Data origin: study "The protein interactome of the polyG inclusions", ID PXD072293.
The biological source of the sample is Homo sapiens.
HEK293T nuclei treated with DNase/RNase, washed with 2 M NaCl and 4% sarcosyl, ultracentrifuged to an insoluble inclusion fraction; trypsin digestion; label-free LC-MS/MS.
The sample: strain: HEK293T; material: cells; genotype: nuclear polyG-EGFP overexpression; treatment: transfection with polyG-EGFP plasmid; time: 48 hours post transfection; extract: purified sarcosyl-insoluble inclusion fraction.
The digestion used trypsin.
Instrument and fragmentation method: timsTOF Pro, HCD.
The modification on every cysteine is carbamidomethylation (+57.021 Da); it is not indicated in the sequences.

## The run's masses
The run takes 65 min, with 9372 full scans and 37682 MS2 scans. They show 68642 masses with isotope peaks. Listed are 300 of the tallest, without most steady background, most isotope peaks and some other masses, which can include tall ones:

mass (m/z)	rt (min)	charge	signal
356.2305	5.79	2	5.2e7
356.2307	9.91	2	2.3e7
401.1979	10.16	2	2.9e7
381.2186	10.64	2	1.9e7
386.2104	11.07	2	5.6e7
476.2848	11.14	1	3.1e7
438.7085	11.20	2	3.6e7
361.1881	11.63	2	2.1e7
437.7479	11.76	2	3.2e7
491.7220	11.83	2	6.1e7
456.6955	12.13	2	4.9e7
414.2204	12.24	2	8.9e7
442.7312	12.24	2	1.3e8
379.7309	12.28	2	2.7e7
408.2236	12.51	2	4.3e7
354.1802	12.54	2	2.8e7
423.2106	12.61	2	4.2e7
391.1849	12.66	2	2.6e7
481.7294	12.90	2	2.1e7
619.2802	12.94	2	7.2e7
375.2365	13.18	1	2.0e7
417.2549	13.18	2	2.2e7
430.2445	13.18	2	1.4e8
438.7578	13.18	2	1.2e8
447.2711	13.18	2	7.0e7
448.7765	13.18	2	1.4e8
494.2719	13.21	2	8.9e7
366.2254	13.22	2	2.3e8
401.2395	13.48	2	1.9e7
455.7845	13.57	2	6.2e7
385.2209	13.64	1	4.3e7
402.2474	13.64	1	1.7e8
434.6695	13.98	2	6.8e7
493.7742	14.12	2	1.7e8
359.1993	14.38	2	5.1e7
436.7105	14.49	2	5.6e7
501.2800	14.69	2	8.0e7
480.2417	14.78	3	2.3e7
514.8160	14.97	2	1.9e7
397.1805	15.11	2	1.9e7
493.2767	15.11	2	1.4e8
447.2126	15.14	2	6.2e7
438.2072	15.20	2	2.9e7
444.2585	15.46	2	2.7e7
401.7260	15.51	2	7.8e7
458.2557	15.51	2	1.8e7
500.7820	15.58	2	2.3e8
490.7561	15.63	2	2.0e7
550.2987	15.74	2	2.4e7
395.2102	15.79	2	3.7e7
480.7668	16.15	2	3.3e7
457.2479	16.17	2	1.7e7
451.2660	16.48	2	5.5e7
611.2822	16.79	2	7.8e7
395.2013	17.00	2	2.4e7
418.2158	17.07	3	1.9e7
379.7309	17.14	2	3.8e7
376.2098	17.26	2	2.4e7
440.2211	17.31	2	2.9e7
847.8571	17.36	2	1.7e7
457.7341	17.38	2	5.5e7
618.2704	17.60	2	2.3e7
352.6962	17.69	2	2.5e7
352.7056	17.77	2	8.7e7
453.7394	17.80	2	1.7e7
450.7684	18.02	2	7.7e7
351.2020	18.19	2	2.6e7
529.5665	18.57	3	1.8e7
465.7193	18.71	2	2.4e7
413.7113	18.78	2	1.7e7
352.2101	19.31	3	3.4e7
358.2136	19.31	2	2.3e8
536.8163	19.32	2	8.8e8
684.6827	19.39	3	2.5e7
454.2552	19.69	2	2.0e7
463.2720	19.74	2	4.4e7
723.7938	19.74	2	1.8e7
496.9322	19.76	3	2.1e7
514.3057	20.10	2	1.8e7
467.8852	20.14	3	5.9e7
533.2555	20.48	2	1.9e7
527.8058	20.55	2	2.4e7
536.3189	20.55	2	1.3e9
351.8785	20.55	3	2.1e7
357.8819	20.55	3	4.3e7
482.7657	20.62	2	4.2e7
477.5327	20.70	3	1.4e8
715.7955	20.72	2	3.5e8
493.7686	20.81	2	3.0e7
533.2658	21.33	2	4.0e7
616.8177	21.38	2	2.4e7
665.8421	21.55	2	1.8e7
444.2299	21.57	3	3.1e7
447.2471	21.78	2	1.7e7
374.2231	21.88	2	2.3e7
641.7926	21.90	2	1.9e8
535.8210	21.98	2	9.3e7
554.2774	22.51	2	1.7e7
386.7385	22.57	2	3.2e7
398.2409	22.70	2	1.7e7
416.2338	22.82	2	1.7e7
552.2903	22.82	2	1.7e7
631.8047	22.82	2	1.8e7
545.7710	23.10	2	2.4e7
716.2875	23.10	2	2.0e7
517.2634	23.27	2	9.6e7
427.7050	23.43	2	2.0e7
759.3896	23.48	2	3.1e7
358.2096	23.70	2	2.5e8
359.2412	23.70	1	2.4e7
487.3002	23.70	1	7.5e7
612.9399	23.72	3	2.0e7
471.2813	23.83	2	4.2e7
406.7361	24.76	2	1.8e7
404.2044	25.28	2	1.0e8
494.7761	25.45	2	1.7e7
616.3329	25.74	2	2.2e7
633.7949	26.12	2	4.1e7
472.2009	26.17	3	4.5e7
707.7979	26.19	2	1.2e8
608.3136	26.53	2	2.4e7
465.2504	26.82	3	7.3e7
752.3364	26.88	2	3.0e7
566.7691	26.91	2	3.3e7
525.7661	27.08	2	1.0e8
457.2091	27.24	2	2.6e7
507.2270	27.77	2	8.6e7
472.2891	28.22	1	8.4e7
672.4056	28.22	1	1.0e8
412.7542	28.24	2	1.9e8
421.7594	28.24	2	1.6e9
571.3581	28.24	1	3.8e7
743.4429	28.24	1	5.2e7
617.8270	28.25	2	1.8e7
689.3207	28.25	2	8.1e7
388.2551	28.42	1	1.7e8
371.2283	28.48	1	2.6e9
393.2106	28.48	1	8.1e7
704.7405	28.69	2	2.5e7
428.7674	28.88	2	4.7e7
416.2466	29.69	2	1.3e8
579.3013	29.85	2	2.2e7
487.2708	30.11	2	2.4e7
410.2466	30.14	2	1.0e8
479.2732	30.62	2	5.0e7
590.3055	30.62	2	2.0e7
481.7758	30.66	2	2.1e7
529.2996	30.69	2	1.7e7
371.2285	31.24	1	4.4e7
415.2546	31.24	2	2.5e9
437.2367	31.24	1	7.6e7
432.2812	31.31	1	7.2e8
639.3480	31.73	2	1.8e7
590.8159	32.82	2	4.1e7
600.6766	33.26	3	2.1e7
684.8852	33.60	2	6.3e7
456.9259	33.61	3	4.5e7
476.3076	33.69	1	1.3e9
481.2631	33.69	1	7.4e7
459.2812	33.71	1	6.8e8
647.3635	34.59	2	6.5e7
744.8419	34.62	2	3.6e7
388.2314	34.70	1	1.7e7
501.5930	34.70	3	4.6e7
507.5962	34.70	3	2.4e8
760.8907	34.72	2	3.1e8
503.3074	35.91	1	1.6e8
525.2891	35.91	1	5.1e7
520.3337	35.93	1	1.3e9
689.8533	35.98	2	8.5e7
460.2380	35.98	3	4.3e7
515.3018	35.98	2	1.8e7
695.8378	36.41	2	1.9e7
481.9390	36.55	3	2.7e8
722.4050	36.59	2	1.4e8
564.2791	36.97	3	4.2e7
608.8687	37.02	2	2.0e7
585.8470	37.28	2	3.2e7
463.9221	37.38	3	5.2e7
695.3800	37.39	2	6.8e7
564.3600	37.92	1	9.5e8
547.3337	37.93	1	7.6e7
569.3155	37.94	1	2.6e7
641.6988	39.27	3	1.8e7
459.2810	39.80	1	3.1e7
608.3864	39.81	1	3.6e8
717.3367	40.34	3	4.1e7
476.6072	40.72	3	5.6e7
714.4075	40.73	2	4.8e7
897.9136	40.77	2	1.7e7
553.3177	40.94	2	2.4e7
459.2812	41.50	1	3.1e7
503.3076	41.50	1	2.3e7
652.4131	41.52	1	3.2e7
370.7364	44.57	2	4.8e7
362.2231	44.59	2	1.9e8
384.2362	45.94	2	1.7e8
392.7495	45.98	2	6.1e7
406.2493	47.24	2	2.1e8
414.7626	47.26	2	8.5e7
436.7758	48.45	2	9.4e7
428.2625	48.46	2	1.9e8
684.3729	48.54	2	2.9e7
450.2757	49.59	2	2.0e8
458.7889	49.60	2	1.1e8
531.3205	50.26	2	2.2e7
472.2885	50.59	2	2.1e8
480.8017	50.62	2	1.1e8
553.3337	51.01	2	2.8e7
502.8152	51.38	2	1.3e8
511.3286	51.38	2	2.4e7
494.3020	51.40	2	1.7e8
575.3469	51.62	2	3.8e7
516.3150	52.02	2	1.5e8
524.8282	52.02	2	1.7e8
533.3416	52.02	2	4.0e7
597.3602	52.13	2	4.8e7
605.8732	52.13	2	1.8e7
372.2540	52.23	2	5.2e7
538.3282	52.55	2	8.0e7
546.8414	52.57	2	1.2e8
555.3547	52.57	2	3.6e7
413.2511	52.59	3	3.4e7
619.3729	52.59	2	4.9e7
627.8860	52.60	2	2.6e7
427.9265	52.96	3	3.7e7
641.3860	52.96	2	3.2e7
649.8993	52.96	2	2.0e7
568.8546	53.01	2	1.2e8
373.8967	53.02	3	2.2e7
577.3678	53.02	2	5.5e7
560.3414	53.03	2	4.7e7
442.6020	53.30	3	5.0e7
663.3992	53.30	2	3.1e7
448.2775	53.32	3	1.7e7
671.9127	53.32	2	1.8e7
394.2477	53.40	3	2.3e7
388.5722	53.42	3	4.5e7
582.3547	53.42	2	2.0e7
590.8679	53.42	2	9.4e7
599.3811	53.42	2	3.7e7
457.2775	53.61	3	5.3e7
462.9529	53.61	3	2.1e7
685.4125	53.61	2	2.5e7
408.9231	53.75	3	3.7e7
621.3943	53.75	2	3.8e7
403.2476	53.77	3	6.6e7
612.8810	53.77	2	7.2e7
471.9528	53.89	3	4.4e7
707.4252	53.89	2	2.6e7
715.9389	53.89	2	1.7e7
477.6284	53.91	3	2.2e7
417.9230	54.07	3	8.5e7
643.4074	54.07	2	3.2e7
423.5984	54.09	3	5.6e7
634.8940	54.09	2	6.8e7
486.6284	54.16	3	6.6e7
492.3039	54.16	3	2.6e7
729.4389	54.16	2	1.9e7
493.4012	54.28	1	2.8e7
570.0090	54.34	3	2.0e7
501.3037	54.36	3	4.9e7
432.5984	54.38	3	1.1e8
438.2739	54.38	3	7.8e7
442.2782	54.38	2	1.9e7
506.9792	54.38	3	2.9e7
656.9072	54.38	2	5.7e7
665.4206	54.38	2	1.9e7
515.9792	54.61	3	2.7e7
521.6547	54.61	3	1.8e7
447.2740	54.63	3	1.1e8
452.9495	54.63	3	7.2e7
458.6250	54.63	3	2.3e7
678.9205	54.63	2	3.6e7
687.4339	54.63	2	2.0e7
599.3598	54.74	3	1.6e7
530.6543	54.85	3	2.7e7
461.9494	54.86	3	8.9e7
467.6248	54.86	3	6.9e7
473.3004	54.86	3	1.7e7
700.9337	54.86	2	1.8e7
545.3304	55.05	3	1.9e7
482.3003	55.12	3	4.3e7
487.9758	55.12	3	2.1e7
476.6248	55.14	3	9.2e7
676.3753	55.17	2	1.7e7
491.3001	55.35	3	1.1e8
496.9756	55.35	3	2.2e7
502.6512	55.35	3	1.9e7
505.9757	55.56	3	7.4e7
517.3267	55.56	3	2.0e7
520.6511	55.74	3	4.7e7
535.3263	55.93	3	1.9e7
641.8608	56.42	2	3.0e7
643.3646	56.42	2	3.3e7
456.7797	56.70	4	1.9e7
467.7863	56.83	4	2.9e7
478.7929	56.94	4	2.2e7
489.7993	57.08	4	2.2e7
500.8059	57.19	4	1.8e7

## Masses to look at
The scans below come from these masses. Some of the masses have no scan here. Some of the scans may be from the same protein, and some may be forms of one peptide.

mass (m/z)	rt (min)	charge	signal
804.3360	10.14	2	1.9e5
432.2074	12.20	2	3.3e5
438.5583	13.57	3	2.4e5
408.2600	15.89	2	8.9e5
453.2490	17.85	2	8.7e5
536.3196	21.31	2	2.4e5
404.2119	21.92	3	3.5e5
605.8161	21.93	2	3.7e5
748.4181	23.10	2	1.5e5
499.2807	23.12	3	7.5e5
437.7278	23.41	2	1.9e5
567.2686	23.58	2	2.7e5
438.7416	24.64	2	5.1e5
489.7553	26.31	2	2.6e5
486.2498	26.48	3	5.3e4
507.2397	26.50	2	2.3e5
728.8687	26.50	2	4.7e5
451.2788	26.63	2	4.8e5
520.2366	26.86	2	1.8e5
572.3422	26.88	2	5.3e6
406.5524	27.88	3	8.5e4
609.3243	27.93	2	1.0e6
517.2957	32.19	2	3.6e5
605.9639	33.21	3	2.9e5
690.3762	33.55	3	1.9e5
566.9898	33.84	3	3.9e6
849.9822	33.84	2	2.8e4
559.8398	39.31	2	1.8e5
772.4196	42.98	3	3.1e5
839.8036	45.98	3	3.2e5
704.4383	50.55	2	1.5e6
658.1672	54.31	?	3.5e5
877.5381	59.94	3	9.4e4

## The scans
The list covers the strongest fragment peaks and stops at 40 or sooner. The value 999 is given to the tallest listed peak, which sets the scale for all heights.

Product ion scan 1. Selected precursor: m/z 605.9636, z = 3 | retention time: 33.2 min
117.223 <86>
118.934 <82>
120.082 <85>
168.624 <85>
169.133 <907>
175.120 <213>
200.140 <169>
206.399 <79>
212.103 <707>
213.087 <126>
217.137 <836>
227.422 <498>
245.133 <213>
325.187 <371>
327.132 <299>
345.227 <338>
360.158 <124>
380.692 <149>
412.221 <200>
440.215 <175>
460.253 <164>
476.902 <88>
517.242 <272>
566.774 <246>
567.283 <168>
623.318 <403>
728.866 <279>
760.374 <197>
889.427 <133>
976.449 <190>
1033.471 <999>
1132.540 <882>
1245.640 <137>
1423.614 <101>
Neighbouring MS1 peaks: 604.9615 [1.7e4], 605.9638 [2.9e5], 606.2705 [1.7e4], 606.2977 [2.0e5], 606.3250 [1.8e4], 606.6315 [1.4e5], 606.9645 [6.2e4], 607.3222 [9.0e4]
Peak labels: y9+ at 1033.471, y10+ at 1132.540, a2+ at 217.137, internal PN at 212.103, y5+ at 623.318, internal PNI at 325.187, y3+ at 345.227, internal DPN at 327.132, y13++ at 728.866, y9++ at 517.242, y10++ at 566.774, y1+ at 175.120, b2+ at 245.133, y6+ at 760.374, y8+ at 976.449, internal DPNI at 440.215, y4+ at 460.253, y6++ at 380.692, y11+ at 1245.640, y7+ at 889.427, internal DP at 213.087, b3+ at 360.158
Sequence: IMDPNIVGSEHYDVAR [firm]
From: ATP synthase F(1) complex subunit beta, mitochondrial (ATP5F1B, P06576)

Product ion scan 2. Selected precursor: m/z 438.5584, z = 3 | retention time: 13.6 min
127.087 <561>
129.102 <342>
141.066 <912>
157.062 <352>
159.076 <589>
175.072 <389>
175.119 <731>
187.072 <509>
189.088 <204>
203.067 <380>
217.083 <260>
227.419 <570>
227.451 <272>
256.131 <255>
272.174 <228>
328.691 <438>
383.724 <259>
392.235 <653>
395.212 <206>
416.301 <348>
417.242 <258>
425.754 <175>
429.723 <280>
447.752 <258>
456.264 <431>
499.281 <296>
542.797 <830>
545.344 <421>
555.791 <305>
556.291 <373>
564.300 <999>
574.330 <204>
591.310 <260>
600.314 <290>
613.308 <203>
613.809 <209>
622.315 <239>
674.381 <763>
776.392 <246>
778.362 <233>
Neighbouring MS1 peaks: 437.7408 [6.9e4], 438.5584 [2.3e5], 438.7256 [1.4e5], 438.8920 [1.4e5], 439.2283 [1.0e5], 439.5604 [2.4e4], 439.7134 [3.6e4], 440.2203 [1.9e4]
Peak labels: y9++ at 564.300, y1+ at 175.119, y6++ at 392.235, a2+ at 159.076, b2+ at 187.072, y7++ at 456.264, y9-NH3++ 13C at 556.291, y9-NH3++ at 555.791, y6-NH3++ at 383.724, y7-NH3++ at 447.752, y2+ at 272.174, y10-NH3++ 13C at 613.809, y10-NH3++ at 613.308
Sequence: ADSEQPSK(+43.01)RPR [good]
From: Deoxynucleoside triphosphate triphosphohydrolase SAMHD1 (SAMHD1, Q9Y3Z3)

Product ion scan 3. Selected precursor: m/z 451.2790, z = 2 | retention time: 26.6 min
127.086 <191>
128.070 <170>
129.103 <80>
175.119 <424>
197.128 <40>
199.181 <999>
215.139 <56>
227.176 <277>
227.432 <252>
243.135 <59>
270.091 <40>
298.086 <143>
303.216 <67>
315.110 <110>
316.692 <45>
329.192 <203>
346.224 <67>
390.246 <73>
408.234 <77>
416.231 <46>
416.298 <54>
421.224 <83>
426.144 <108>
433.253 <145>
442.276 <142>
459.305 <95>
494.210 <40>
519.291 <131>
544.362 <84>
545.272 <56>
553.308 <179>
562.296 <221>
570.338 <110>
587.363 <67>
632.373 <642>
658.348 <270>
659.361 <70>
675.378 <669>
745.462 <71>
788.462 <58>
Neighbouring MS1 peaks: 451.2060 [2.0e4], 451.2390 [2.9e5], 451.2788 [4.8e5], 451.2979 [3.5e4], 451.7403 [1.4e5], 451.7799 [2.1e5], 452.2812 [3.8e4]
Peak labels: a2+ at 199.181, y5+ at 675.378, y1+ at 175.119, b2+ at 227.176, y5-NH3+ at 658.348, y4+ at 562.296, y2-NH3+ at 329.192, y3+ at 433.253, parent-H2O++ at 442.276, y2+ at 346.224, internal LE at 243.135, y6+ at 788.462, internal LE-CO at 215.139, y4-NH3+ at 545.272, y3-NH3+ at 416.231
Sequence: LILESK(+43.01)R [good]
From: Insulin receptor substrate 4 (IRS4, O14654)

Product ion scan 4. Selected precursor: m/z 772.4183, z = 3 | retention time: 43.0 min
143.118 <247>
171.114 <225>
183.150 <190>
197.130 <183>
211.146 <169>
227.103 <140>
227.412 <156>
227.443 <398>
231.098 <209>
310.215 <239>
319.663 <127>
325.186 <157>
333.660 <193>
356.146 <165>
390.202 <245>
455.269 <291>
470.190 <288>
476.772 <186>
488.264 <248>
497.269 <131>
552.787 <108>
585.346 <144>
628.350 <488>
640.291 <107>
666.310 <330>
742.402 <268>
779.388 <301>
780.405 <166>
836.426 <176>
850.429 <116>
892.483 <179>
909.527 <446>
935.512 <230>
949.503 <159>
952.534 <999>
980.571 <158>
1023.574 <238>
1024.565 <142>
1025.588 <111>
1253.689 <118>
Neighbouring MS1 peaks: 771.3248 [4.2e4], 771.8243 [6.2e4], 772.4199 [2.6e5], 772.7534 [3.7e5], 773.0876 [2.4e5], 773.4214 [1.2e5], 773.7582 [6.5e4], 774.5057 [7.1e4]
Peak labels: no assignments
Sequence: no reliable match

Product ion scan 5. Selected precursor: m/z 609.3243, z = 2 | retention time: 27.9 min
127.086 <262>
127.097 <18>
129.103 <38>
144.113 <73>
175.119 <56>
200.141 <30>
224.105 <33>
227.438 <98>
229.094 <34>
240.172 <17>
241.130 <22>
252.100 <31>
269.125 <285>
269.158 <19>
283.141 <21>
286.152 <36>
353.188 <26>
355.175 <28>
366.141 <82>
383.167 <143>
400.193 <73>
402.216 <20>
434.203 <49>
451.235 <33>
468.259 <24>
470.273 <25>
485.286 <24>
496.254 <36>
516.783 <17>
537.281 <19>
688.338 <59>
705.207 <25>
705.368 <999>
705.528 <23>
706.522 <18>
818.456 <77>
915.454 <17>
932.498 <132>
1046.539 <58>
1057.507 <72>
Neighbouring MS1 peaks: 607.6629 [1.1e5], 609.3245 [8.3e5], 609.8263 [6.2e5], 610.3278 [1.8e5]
Peak labels: y6+ at 705.368, b2-NH3+ at 269.125, b3-NH3+ at 383.167, y8+ at 932.498, y7+ at 818.456, b3+ at 400.193, a1+ at 144.113, y6-NH3+ at 688.338, y9+ at 1046.539, y1+ at 175.119, internal ANFT at 434.203, b2+ at 286.152, b4-NH3+ at 496.254, internal NN at 229.094, y6++ at 353.188, internal PAN at 283.141, y4+ at 537.281, y8-NH3+ at 915.454
Sequence: K(+43.01)NNIPANFTR [good]
From: UAP56-interacting factor (FYTTD1, Q96QD9)

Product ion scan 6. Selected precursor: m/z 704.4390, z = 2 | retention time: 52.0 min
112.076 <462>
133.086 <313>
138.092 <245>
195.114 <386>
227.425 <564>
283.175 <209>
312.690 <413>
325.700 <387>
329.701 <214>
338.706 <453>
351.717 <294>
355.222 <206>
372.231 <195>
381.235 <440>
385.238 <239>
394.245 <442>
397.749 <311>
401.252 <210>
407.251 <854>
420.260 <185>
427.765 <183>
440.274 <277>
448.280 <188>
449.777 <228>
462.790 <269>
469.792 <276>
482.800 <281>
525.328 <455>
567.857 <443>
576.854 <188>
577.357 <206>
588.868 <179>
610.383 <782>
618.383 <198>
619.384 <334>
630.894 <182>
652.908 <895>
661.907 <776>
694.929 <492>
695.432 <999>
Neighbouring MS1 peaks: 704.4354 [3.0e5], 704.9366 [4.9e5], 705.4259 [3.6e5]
Peak labels: no assignments
Sequence: no reliable match

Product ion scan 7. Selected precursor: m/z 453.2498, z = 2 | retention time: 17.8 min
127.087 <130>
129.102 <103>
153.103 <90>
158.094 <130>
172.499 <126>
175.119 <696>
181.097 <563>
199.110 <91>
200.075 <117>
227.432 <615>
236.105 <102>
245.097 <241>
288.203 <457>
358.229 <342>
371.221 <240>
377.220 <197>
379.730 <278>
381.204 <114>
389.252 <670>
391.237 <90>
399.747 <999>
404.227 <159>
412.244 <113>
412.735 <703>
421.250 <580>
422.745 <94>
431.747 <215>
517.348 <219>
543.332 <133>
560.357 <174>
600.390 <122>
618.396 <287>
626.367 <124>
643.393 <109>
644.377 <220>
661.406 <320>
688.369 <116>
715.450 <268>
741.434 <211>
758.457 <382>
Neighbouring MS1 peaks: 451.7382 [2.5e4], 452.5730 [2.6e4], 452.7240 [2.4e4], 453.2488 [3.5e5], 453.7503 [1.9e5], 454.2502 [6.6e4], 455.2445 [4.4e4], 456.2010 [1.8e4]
Peak labels: y1+ at 175.119, y3+ at 389.252, parent-CH4SO++ at 421.250, b2-CH4SO+ at 181.097, y2+ at 288.203, y6+ at 758.457, y5+ at 661.406, y6++ at 379.730, b2+ at 245.097, y6-NH3++ at 371.221, y5-NH3+ at 644.377, y6-NH3+ at 741.434, y4+ at 560.357, y4-NH3+ at 543.332, y1-NH3+ at 158.094, y5-H2O+ at 643.393
Sequence: M(+15.99)PTK(+43.01)TLR [good]
From: Small ribosomal subunit protein uS10 (RPS20, P60866)

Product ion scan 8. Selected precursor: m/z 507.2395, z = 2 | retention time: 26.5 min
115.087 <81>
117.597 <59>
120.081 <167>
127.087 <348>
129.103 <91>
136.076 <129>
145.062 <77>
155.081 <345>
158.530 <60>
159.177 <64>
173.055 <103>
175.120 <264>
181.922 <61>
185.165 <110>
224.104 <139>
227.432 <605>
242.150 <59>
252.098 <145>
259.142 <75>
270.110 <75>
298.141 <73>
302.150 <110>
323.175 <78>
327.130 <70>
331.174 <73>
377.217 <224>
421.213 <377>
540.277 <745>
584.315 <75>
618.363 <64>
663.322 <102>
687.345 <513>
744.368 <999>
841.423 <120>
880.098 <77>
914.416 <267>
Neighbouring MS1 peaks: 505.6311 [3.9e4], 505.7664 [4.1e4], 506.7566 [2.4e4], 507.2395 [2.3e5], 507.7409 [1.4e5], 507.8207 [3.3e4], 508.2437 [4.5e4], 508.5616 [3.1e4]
Peak labels: y6+ at 744.368, y4+ at 540.277, y5+ at 687.345, y7++ at 421.213, internal GP-CO at 127.087, internal GP at 155.081, y1+ at 175.120, y3+ at 377.217, immonium F at 120.081, b3-H2O+ at 252.098, immonium Y at 136.076, y7+ at 841.423, internal PGF at 302.150, b2+ at 173.055, a2+ at 145.062, b3+ at 270.110, y2-NH3+ at 259.142, b4+ at 327.130
Sequence: DGPGFYTTR [firm]
From: Trifunctional enzyme subunit alpha, mitochondrial (HADHA, P40939)

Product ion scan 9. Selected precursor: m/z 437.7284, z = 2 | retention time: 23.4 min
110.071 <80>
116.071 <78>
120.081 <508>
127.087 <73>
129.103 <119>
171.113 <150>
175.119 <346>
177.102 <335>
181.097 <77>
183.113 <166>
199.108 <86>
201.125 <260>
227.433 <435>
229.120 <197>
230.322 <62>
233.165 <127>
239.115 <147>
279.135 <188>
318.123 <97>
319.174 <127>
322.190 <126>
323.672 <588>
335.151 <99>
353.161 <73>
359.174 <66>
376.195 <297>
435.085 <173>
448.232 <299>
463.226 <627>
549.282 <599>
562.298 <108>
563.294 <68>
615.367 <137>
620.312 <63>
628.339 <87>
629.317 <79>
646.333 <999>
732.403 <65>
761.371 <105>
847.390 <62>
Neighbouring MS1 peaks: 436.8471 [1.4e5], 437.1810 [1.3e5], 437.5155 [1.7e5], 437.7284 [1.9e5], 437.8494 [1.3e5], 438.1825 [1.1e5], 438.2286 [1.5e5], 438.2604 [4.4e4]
Peak labels: y5+ at 646.333, y4+ at 549.282, y5++ at 323.672, y1+ at 175.119, y3+ at 448.232, a2+ at 201.125, b2+ at 229.120, internal PT-CO at 171.113, y6+ at 761.371, y2+ at 335.151, y2-NH3+ at 318.123, internal PT at 199.108, y5-NH3+ at 629.317, internal PT-H2O at 181.097
Sequence: IDPTLCR [firm]
From: Eukaryotic translation initiation factor 2 subunit 3B (EIF2S3B, Q2VIR3) (or a close relative)

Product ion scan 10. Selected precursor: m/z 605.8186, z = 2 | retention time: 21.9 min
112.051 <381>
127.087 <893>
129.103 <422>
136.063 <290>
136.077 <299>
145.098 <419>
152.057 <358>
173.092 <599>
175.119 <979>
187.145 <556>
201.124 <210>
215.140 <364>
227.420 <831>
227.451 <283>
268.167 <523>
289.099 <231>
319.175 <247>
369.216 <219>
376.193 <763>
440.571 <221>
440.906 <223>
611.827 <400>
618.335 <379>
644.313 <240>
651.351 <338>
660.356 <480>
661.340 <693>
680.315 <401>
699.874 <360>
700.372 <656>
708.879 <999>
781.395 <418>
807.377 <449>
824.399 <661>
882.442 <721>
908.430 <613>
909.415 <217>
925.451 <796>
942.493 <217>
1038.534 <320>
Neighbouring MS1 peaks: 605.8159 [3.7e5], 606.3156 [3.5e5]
Peak labels: y1+ at 175.119, y8+ at 925.451, y4+ at 376.193, y6+ at 661.340, y7+ at 824.399, y8-NH3+ at 908.430, b2+ at 173.092, internal TL-CO at 187.145, b3-H2O+ at 268.167, y7-NH3+ at 807.377, a2+ at 145.098, internal TL at 215.140, y9+ at 1038.534, immonium Y at 136.077, y3+ at 319.175, y6-NH3+ at 644.313, b4-H2O+ at 369.216
Sequence: ATLTYNK(+43.01)GGSR [good]
From: UAP56-interacting factor (FYTTD1, Q96QD9)

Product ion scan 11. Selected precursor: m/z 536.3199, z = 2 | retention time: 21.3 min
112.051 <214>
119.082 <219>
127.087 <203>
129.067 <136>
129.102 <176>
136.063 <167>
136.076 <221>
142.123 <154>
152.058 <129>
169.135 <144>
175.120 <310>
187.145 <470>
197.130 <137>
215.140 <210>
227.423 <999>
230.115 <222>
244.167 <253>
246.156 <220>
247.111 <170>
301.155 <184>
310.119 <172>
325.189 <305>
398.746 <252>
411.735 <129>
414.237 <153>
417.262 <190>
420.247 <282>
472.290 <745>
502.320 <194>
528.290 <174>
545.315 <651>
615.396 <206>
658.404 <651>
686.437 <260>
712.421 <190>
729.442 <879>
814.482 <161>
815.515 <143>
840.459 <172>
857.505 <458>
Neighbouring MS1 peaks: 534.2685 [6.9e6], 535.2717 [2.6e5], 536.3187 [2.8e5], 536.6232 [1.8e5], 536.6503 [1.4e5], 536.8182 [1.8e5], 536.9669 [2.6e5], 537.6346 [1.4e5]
Peak labels: y6+ at 729.442, y4+ at 545.315, y5+ at 658.404, a2+ at 187.145, y7+ at 857.505, y1+ at 175.120, b3-H2O+ at 325.189, internal TQ at 230.115, y2+ at 246.156, b2+ at 215.140, y3+ at 417.262, y6-NH3+ at 712.421, internal TQA at 301.155, y4-NH3+ at 528.290, b4+ at 414.237, b2-H2O+ at 197.130
Sequence: LTQAIQK(+43.01)AR [good]
From: Small ribosomal subunit protein mS40 (MRPS18B, Q9Y676)

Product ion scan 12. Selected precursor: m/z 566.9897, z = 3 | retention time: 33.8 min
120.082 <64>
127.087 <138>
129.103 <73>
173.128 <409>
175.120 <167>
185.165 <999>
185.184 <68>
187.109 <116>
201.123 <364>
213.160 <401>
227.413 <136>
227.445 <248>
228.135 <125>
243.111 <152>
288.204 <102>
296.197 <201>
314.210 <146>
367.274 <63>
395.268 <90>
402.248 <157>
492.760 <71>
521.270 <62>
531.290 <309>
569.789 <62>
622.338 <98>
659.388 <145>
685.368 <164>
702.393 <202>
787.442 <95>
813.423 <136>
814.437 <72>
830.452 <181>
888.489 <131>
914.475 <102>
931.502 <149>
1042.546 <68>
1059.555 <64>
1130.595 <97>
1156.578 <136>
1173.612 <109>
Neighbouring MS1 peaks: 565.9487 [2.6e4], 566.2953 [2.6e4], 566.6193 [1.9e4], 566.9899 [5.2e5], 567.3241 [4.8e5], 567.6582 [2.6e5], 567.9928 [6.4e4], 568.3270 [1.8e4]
Peak labels: a2+ at 185.165, internal TV-CO at 173.128, b2+ at 213.160, internal TV at 201.123, y4+ at 531.290, y5+ at 702.393, b3-H2O+ at 296.197, y6+ at 830.452, y1+ at 175.120, y5-NH3+ at 685.368, y3+ at 402.248, internal NQ at 243.111, y7+ at 931.502, b3+ at 314.210, y9-NH3+ at 1156.578, y6-NH3+ at 813.423, internal IN at 228.135, y9+ at 1173.612, y7-NH3+ at 914.475, y2+ at 288.204, b4-H2O+ at 395.268, y8-NH3+ at 1042.546, y8+ at 1059.555, y8-H2O++ at 521.270
Sequence: VLTVINQTQK(+43.01)ENLR [good]
From: Large ribosomal subunit protein uL29 (RPL35, P42766)

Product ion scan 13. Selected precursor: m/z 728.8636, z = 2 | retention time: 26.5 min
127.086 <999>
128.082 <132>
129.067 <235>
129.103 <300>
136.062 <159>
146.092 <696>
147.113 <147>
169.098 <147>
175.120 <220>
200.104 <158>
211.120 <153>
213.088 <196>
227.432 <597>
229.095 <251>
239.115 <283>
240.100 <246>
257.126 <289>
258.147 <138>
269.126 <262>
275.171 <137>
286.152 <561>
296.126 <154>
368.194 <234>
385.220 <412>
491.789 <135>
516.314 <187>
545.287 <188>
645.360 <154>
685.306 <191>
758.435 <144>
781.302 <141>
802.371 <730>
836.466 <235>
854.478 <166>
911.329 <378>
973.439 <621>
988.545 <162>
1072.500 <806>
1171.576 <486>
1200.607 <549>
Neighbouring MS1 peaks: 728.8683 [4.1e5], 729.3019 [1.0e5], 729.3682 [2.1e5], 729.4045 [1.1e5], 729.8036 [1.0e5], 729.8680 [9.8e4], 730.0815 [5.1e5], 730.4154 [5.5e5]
Peak labels: y9+ at 1072.500, y6+ at 802.371, y8+ at 973.439, b2+ at 286.152, y10+ at 1171.576, b3+ at 385.220, b2-NH3+ at 269.126, b3-NH3+ at 368.194, y1+ at 175.120, y4+ at 545.287
Sequence: NK(+43.01)VVGNPCPICR [good]
From: Small ribosomal subunit protein mS40 (MRPS18B, Q9Y676)

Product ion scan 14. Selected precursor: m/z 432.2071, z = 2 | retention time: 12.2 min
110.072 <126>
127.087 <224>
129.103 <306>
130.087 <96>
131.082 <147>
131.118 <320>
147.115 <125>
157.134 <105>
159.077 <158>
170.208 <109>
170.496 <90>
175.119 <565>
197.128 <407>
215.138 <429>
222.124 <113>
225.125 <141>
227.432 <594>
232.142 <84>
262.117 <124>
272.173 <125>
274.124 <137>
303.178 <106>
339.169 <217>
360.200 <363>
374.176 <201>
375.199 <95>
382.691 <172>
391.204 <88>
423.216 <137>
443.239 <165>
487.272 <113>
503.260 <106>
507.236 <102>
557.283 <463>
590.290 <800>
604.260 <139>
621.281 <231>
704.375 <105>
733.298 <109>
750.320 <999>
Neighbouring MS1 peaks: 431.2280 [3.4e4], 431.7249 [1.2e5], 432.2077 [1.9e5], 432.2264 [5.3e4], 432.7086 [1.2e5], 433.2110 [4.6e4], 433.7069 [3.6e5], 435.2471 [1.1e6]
Peak labels: y6+ at 750.320, y5+ at 590.290, y1+ at 175.119, b2+ at 274.124, y6-NH3+ at 733.298, y4+ at 503.260, y3+ at 375.199
Sequence: ICSQAER [good]
From: Paired amphipathic helix protein Sin3a (SIN3A, Q96ST3)

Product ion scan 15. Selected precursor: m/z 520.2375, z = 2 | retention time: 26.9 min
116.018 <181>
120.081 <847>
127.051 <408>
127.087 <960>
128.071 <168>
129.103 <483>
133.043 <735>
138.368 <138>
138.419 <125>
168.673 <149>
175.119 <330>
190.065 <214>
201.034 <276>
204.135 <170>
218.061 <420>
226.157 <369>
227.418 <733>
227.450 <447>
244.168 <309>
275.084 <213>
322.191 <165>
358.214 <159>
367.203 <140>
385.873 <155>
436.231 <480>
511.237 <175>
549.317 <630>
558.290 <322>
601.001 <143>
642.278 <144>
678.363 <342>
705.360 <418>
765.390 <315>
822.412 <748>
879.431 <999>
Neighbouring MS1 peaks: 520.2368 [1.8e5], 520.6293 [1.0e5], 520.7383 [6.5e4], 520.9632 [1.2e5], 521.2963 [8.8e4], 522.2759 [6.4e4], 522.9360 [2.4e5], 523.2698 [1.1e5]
Peak labels: y8+ at 879.431, immonium F at 120.081, y7+ at 822.412, a1+ at 133.043, y4+ at 549.317, y3+ at 436.231, b2+ at 218.061, y5+ at 678.363, y1+ at 175.119, y6+ at 765.390, a2+ at 190.065, b3+ at 275.084, parent-H2O++ at 511.237, y2+ at 322.191
Sequence: CGGSELNFR [firm]
From: WD repeat-containing protein 75 (WDR75, Q8IWA0)

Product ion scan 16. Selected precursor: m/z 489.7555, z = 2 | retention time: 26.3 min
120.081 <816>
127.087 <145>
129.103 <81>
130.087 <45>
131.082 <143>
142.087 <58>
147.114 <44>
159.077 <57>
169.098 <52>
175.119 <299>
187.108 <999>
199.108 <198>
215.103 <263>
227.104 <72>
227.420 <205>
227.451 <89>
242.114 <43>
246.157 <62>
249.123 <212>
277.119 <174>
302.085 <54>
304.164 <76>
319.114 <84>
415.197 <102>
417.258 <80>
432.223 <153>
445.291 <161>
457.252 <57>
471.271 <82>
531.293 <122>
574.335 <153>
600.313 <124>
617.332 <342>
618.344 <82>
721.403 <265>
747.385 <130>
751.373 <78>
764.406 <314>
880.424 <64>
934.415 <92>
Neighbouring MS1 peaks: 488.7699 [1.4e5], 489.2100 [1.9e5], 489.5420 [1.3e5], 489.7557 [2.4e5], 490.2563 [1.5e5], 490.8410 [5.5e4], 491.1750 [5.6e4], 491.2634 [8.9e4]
Peak labels: a2+ at 187.108, immonium F at 120.081, y5+ at 617.332, y6+ at 764.406, y1+ at 175.119, b2+ at 215.103, internal FE-CO at 249.123, internal FE at 277.119, y6-NH3+ at 747.385, y5-NH3+ at 600.313, y4-NH3+ at 471.271, y3+ at 417.258, y2+ at 246.157
Sequence: DVFEAK(+43.01)AR [good]
From: Inosine-5'-monophosphate dehydrogenase 2 (IMPDH2, P12268)

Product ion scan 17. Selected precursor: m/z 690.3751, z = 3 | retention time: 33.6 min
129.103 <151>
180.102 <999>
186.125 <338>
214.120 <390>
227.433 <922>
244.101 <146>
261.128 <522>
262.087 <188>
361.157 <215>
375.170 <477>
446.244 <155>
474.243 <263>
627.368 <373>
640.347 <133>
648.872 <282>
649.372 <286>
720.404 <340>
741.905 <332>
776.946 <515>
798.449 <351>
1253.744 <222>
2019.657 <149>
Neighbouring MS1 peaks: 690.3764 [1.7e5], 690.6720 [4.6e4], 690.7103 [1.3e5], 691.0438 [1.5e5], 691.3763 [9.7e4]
Peak labels: no assignments
Sequence: unassigned

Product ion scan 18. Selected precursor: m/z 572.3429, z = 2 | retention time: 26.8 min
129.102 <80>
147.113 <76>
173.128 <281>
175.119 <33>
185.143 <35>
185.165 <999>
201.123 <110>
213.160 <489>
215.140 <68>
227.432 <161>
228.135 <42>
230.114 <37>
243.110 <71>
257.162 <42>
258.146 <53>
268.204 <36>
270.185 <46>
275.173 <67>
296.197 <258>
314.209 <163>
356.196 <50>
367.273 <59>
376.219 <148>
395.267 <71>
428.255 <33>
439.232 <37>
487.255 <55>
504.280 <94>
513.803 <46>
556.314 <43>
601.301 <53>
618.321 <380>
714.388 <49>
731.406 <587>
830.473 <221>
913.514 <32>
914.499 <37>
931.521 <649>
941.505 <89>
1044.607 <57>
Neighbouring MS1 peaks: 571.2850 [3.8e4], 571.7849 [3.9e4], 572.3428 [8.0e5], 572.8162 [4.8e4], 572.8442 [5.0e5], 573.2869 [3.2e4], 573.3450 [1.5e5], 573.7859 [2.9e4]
Against scan 12, this peptide measures about 555.28 Da lighter. The peaks in common include that scan's b2+ and b3+. Shifted by that mass: scan 12's y5+ to 147.113 (y1+ here), y6+ to 275.173 (y2+ here), y7+ to 376.219 (y3+ here), y8+ to 504.280 (y4+ here), y9+ to 618.321 (y5+ here).
Peak labels: a2+ at 185.165, y8+ at 931.521, y6+ at 731.406, b2+ at 213.160, y5+ at 618.321, internal TV-CO at 173.128, b3-H2O+ at 296.197, y7+ at 830.473, b3+ at 314.209, y3+ at 376.219, internal TV at 201.123, y4+ at 504.280, y1-H2O+ at 129.102, y1+ at 147.113, b4-H2O+ at 395.267, internal NQ at 243.110, internal LT at 215.140, y2+ at 275.173, y9+ at 1044.607, y4-NH3+ at 487.255, y2-NH3+ at 258.146, y5-NH3+ at 601.301, internal INQ at 356.196, y9-H2O++ at 513.803, internal IN at 228.135, y2-H2O+ at 257.162, internal QT at 230.114, y8-NH3+ at 914.499, y8-H2O+ at 913.514
Sequence: VLTVINQTQK [firm]
From: Large ribosomal subunit protein uL29 (RPL35, P42766)

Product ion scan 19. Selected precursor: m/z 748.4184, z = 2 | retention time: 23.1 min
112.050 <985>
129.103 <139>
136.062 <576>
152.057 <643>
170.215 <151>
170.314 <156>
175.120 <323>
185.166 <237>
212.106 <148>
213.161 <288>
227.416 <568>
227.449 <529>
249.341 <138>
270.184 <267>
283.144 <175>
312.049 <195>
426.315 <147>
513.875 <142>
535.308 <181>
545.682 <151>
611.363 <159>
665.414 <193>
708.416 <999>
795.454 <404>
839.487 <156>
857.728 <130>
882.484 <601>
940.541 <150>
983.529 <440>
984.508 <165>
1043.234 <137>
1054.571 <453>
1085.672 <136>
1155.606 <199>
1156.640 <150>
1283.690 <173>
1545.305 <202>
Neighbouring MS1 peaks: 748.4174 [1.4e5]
Peak labels: y6+ at 708.416, y8+ at 882.484, y10+ at 1054.571, y9+ at 983.529, y7+ at 795.454, y1+ at 175.120, b2+ at 213.161, b3+ at 270.184, a2+ at 185.166, y11+ at 1155.606, y13+ at 1283.690, y5+ at 611.363
Sequence: LVGATATSSPPPK(+43.01)AR [good]
From: UAP56-interacting factor (FYTTD1, Q96QD9)

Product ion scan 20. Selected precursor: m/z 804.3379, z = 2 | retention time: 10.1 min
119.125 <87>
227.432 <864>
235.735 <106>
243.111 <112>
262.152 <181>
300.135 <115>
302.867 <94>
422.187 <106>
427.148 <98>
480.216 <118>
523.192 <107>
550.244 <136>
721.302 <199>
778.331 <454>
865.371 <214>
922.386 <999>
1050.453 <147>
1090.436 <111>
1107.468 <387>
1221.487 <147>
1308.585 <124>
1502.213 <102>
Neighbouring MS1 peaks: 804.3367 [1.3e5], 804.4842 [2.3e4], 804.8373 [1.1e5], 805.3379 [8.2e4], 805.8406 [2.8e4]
Peak labels: y9+ at 922.386, y7+ at 778.331, y11+ at 1107.468, y8+ at 865.371, y6+ at 721.302, y2+ at 262.152, y12+ at 1221.487, y10+ at 1050.453, y4+ at 550.244, b4+ at 300.135, b3+ at 243.111, y11-NH3+ at 1090.436, y3+ at 422.187
Sequence: GGQGSNGQGSGGNQCSR [firm]
From: Insulin receptor substrate 4 (IRS4, O14654)

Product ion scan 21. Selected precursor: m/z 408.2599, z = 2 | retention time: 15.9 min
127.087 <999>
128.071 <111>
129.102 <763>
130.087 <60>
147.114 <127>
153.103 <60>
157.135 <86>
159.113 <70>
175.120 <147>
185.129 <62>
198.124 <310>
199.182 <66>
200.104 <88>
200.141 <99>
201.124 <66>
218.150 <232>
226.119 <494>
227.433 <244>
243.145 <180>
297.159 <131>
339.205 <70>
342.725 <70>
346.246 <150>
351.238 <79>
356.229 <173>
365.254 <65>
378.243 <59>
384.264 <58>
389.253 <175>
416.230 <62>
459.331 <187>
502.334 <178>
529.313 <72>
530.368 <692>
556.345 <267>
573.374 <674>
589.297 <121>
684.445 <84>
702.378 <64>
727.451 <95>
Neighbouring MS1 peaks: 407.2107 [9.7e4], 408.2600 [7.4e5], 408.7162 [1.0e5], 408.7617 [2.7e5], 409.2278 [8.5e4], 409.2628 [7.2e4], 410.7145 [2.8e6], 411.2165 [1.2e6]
Peak labels: y1-H2O+ at 129.102, y5+ at 573.374, b2-NH3+ at 226.119, y5-NH3+ at 556.345, b2+ at 243.145, y4+ at 502.334, y3-H2O+ at 356.229, b3-NH3+ at 297.159, y1+ at 147.114, y1-NH3+ at 130.087
Sequence: K(+43.01)AAKVQK [speculative]; ALERAKK [speculative]; KNLAGGKK [speculative]
From: Eukaryotic translation initiation factor 2 subunit 3B (EIF2S3B, Q2VIR3) (or a close relative), if the peptide is right

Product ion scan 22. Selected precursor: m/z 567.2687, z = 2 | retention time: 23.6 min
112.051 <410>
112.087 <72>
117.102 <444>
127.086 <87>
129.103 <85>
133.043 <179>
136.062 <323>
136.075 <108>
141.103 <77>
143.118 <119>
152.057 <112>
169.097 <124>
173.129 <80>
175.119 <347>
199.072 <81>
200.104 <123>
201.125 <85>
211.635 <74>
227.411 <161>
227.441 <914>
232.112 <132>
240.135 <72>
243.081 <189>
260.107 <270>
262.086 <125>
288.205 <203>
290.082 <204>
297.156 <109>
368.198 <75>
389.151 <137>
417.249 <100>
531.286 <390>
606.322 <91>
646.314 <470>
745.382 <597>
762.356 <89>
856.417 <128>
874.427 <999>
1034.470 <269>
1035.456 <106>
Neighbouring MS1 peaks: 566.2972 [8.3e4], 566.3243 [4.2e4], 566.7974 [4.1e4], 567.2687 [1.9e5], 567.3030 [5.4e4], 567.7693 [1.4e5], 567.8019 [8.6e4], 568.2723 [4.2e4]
Peak labels: y7+ at 874.427, y6+ at 745.382, y5+ at 646.314, y4+ at 531.286, y1+ at 175.119, b2+ at 260.107, y8+ at 1034.470, internal CE at 290.082, y2+ at 288.205, immonium C(cam) at 133.043, b3+ at 389.151, a2+ at 232.112, y7-H2O+ at 856.417, internal CE-CO at 262.086, y3+ at 417.249, immonium R-NH3 at 112.087
Sequence: VCEVDNELR [firm]
From: Deoxynucleoside triphosphate triphosphohydrolase SAMHD1 (SAMHD1, Q9Y3Z3)

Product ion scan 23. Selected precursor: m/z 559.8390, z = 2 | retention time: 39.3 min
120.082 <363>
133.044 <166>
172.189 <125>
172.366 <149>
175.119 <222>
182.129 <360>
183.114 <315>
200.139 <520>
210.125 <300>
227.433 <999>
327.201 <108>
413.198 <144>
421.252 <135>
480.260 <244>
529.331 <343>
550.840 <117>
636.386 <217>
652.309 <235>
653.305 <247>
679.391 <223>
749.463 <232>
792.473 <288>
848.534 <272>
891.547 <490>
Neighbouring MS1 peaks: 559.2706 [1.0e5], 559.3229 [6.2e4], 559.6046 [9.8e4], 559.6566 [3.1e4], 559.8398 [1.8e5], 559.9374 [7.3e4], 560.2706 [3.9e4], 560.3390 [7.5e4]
Peak labels: a2+ at 200.139, y7+ at 891.547, immonium F at 120.082, b2-H2O+ at 210.125, y6+ at 792.473, y5+ at 679.391, y1+ at 175.119, y3+ at 421.252, parent-H2O++ at 550.840, b3+ at 327.201
Sequence: QVVLSK(+43.01)FVR [good]
From: Nuclear pore complex protein Nup205 (NUP205, Q92621)

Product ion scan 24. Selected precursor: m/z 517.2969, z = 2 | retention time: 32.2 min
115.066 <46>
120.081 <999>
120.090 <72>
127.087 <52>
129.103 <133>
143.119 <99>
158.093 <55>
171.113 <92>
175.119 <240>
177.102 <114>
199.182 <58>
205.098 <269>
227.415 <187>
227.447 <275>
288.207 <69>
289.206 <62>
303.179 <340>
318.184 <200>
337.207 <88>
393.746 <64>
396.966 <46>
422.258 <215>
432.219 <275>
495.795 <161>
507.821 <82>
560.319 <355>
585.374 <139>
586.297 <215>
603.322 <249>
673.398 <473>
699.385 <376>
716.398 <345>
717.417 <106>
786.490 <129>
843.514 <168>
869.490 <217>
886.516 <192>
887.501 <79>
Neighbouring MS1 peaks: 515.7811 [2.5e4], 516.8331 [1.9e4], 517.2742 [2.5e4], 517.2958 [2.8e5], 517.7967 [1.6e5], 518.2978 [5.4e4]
Peak labels: no assignments
Sequence: none found

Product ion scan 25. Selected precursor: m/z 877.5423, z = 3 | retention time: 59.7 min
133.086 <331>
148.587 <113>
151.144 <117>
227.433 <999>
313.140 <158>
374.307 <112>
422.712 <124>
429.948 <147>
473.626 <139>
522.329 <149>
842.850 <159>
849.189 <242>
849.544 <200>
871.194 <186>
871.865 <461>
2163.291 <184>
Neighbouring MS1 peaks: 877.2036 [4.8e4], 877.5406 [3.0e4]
Peak labels: no assignments
Sequence: no confident match

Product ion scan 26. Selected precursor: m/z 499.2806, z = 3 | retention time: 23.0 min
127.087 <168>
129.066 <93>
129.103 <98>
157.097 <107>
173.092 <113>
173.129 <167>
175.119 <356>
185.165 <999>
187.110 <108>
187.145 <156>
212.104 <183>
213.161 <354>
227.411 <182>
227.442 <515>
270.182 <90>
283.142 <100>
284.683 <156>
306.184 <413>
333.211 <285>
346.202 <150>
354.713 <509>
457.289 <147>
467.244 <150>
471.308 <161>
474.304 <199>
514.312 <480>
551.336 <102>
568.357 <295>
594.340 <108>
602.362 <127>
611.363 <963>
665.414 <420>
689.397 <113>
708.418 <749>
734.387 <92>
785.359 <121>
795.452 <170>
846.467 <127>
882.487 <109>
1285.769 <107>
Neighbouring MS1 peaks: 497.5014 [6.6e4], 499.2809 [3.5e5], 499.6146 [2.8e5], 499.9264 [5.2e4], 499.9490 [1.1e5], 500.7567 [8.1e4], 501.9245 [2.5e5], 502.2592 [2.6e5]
The same neutral mass as scan 19, in a different charge state and at about the same time. Shared peaks include scan 19's b2+, b3+, y1+, y5+, y6+, y7+ and y8+.
Peak labels: a2+ at 185.165, y5+ at 611.363, y6+ at 708.418, y6++ at 354.713, y4+ at 514.312, y5++ at 306.184, y1+ at 175.119, b2+ at 213.161, y7+ at 795.452, y6-NH3++ at 346.202, internal AT at 173.092, y8+ at 882.487, y5-NH3+ at 594.340, internal VG at 157.097, internal VG-CO at 129.103, internal GA at 129.066, b3+ at 270.182
Sequence: LVGATATSSPPPK(+43.01)AR [good]
From: UAP56-interacting factor (FYTTD1, Q96QD9)

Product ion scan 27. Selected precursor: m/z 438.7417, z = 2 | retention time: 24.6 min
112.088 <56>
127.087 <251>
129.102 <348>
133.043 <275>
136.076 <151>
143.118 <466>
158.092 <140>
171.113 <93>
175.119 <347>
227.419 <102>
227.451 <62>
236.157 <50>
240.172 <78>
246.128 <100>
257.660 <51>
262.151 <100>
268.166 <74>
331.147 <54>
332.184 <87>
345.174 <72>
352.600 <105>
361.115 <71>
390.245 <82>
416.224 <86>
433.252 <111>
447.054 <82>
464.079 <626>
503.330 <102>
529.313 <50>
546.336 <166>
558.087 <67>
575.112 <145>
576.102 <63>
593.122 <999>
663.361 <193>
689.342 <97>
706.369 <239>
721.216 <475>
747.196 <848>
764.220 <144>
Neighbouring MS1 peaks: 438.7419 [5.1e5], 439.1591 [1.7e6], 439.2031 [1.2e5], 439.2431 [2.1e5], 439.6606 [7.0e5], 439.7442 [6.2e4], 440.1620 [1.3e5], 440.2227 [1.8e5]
Peak labels: a2+ at 143.118, y1+ at 175.119, immonium C(cam) at 133.043, y5+ at 706.369, y4+ at 546.336, y1-NH3+ at 158.092, y3+ at 433.252, y2+ at 262.151, y5-NH3+ at 689.342, b2+ at 171.113, y3-NH3+ at 416.224, y5-NH3++ at 345.174, immonium R-NH3 at 112.088, b3+ at 331.147, y4-NH3+ at 529.313
Sequence: GLCLK(+43.01)SR [tentative]; GLCIK(+43.01)SR [tentative]
I/L variants: identical fragment masses.
From: Serine/threonine-protein phosphatase PP1-beta catalytic subunit (PPP1CB, P62140) (or a close relative)

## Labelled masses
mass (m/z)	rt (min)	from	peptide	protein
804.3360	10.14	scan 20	GGQGSNGQGSGGNQCSR	IRS4
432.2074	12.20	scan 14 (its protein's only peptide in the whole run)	ICSQAER	SIN3A (rests on one peptide)
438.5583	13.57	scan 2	ADSEQPSK(+43.01)RPR	SAMHD1
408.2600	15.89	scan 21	K(+43.01)AAKVQK (only a guess)	EIF2S3B (or a close relative), if the peptide is right
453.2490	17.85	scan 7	M(+15.99)PTK(+43.01)TLR	RPS20
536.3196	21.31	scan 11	LTQAIQK(+43.01)AR	MRPS18B
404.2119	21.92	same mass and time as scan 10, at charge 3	ATLTYNK(+43.01)GGSR	FYTTD1
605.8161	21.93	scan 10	ATLTYNK(+43.01)GGSR	FYTTD1
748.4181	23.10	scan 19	LVGATATSSPPPK(+43.01)AR	FYTTD1
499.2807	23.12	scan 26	LVGATATSSPPPK(+43.01)AR	FYTTD1
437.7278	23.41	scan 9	IDPTLCR	EIF2S3B (or a close relative)
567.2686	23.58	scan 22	VCEVDNELR	SAMHD1
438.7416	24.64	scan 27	GLCLK(+43.01)SR (I or L uncertain)	PPP1CB (or a close relative)
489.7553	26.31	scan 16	DVFEAK(+43.01)AR	IMPDH2
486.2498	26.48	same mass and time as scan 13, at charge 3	NK(+43.01)VVGNPCPICR	MRPS18B
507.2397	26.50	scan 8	DGPGFYTTR	HADHA
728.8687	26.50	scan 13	NK(+43.01)VVGNPCPICR	MRPS18B
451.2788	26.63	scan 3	LILESK(+43.01)R	IRS4
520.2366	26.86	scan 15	CGGSELNFR	WDR75
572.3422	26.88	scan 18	VLTVINQTQK	RPL35
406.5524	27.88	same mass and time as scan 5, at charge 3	K(+43.01)NNIPANFTR	FYTTD1
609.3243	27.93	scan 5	K(+43.01)NNIPANFTR	FYTTD1
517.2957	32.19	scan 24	no label	-
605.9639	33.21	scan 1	IMDPNIVGSEHYDVAR	ATP5F1B
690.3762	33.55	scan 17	no label	-
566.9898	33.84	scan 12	VLTVINQTQK(+43.01)ENLR	RPL35
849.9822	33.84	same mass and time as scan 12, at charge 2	VLTVINQTQK(+43.01)ENLR	RPL35
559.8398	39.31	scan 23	QVVLSK(+43.01)FVR	NUP205
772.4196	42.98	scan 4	no label	-
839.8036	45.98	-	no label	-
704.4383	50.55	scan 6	no label	-
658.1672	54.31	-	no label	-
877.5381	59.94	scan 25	no label	-

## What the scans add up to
- Scans 2 and 22: 2 peptides of Deoxynucleoside triphosphate triphosphohydrolase SAMHD1 (SAMHD1, Q9Y3Z3). These scans cover residues 4-14 and 340-348 of its 626 residues.
- Scans 3 and 20: 2 peptides of Insulin receptor substrate 4 (IRS4, O14654). These scans cover residues 197-203 and 531-547 of its 1257 residues.
- Scans 5, 10, 19 and 26: 3 peptides of UAP56-interacting factor (FYTTD1, Q96QD9). These scans cover residues 8-22, 166-175 and 303-313 of its 318 residues.
- Scans 11 and 13: 2 peptides of Small ribosomal subunit protein mS40 (MRPS18B, Q9Y676). These scans cover residues 98-109 and 150-158 of its 258 residues.
- Scans 12 and 18: 2 peptides of Large ribosomal subunit protein uL29 (RPL35, P42766). These scans cover residues 57-70 of its 123 residues.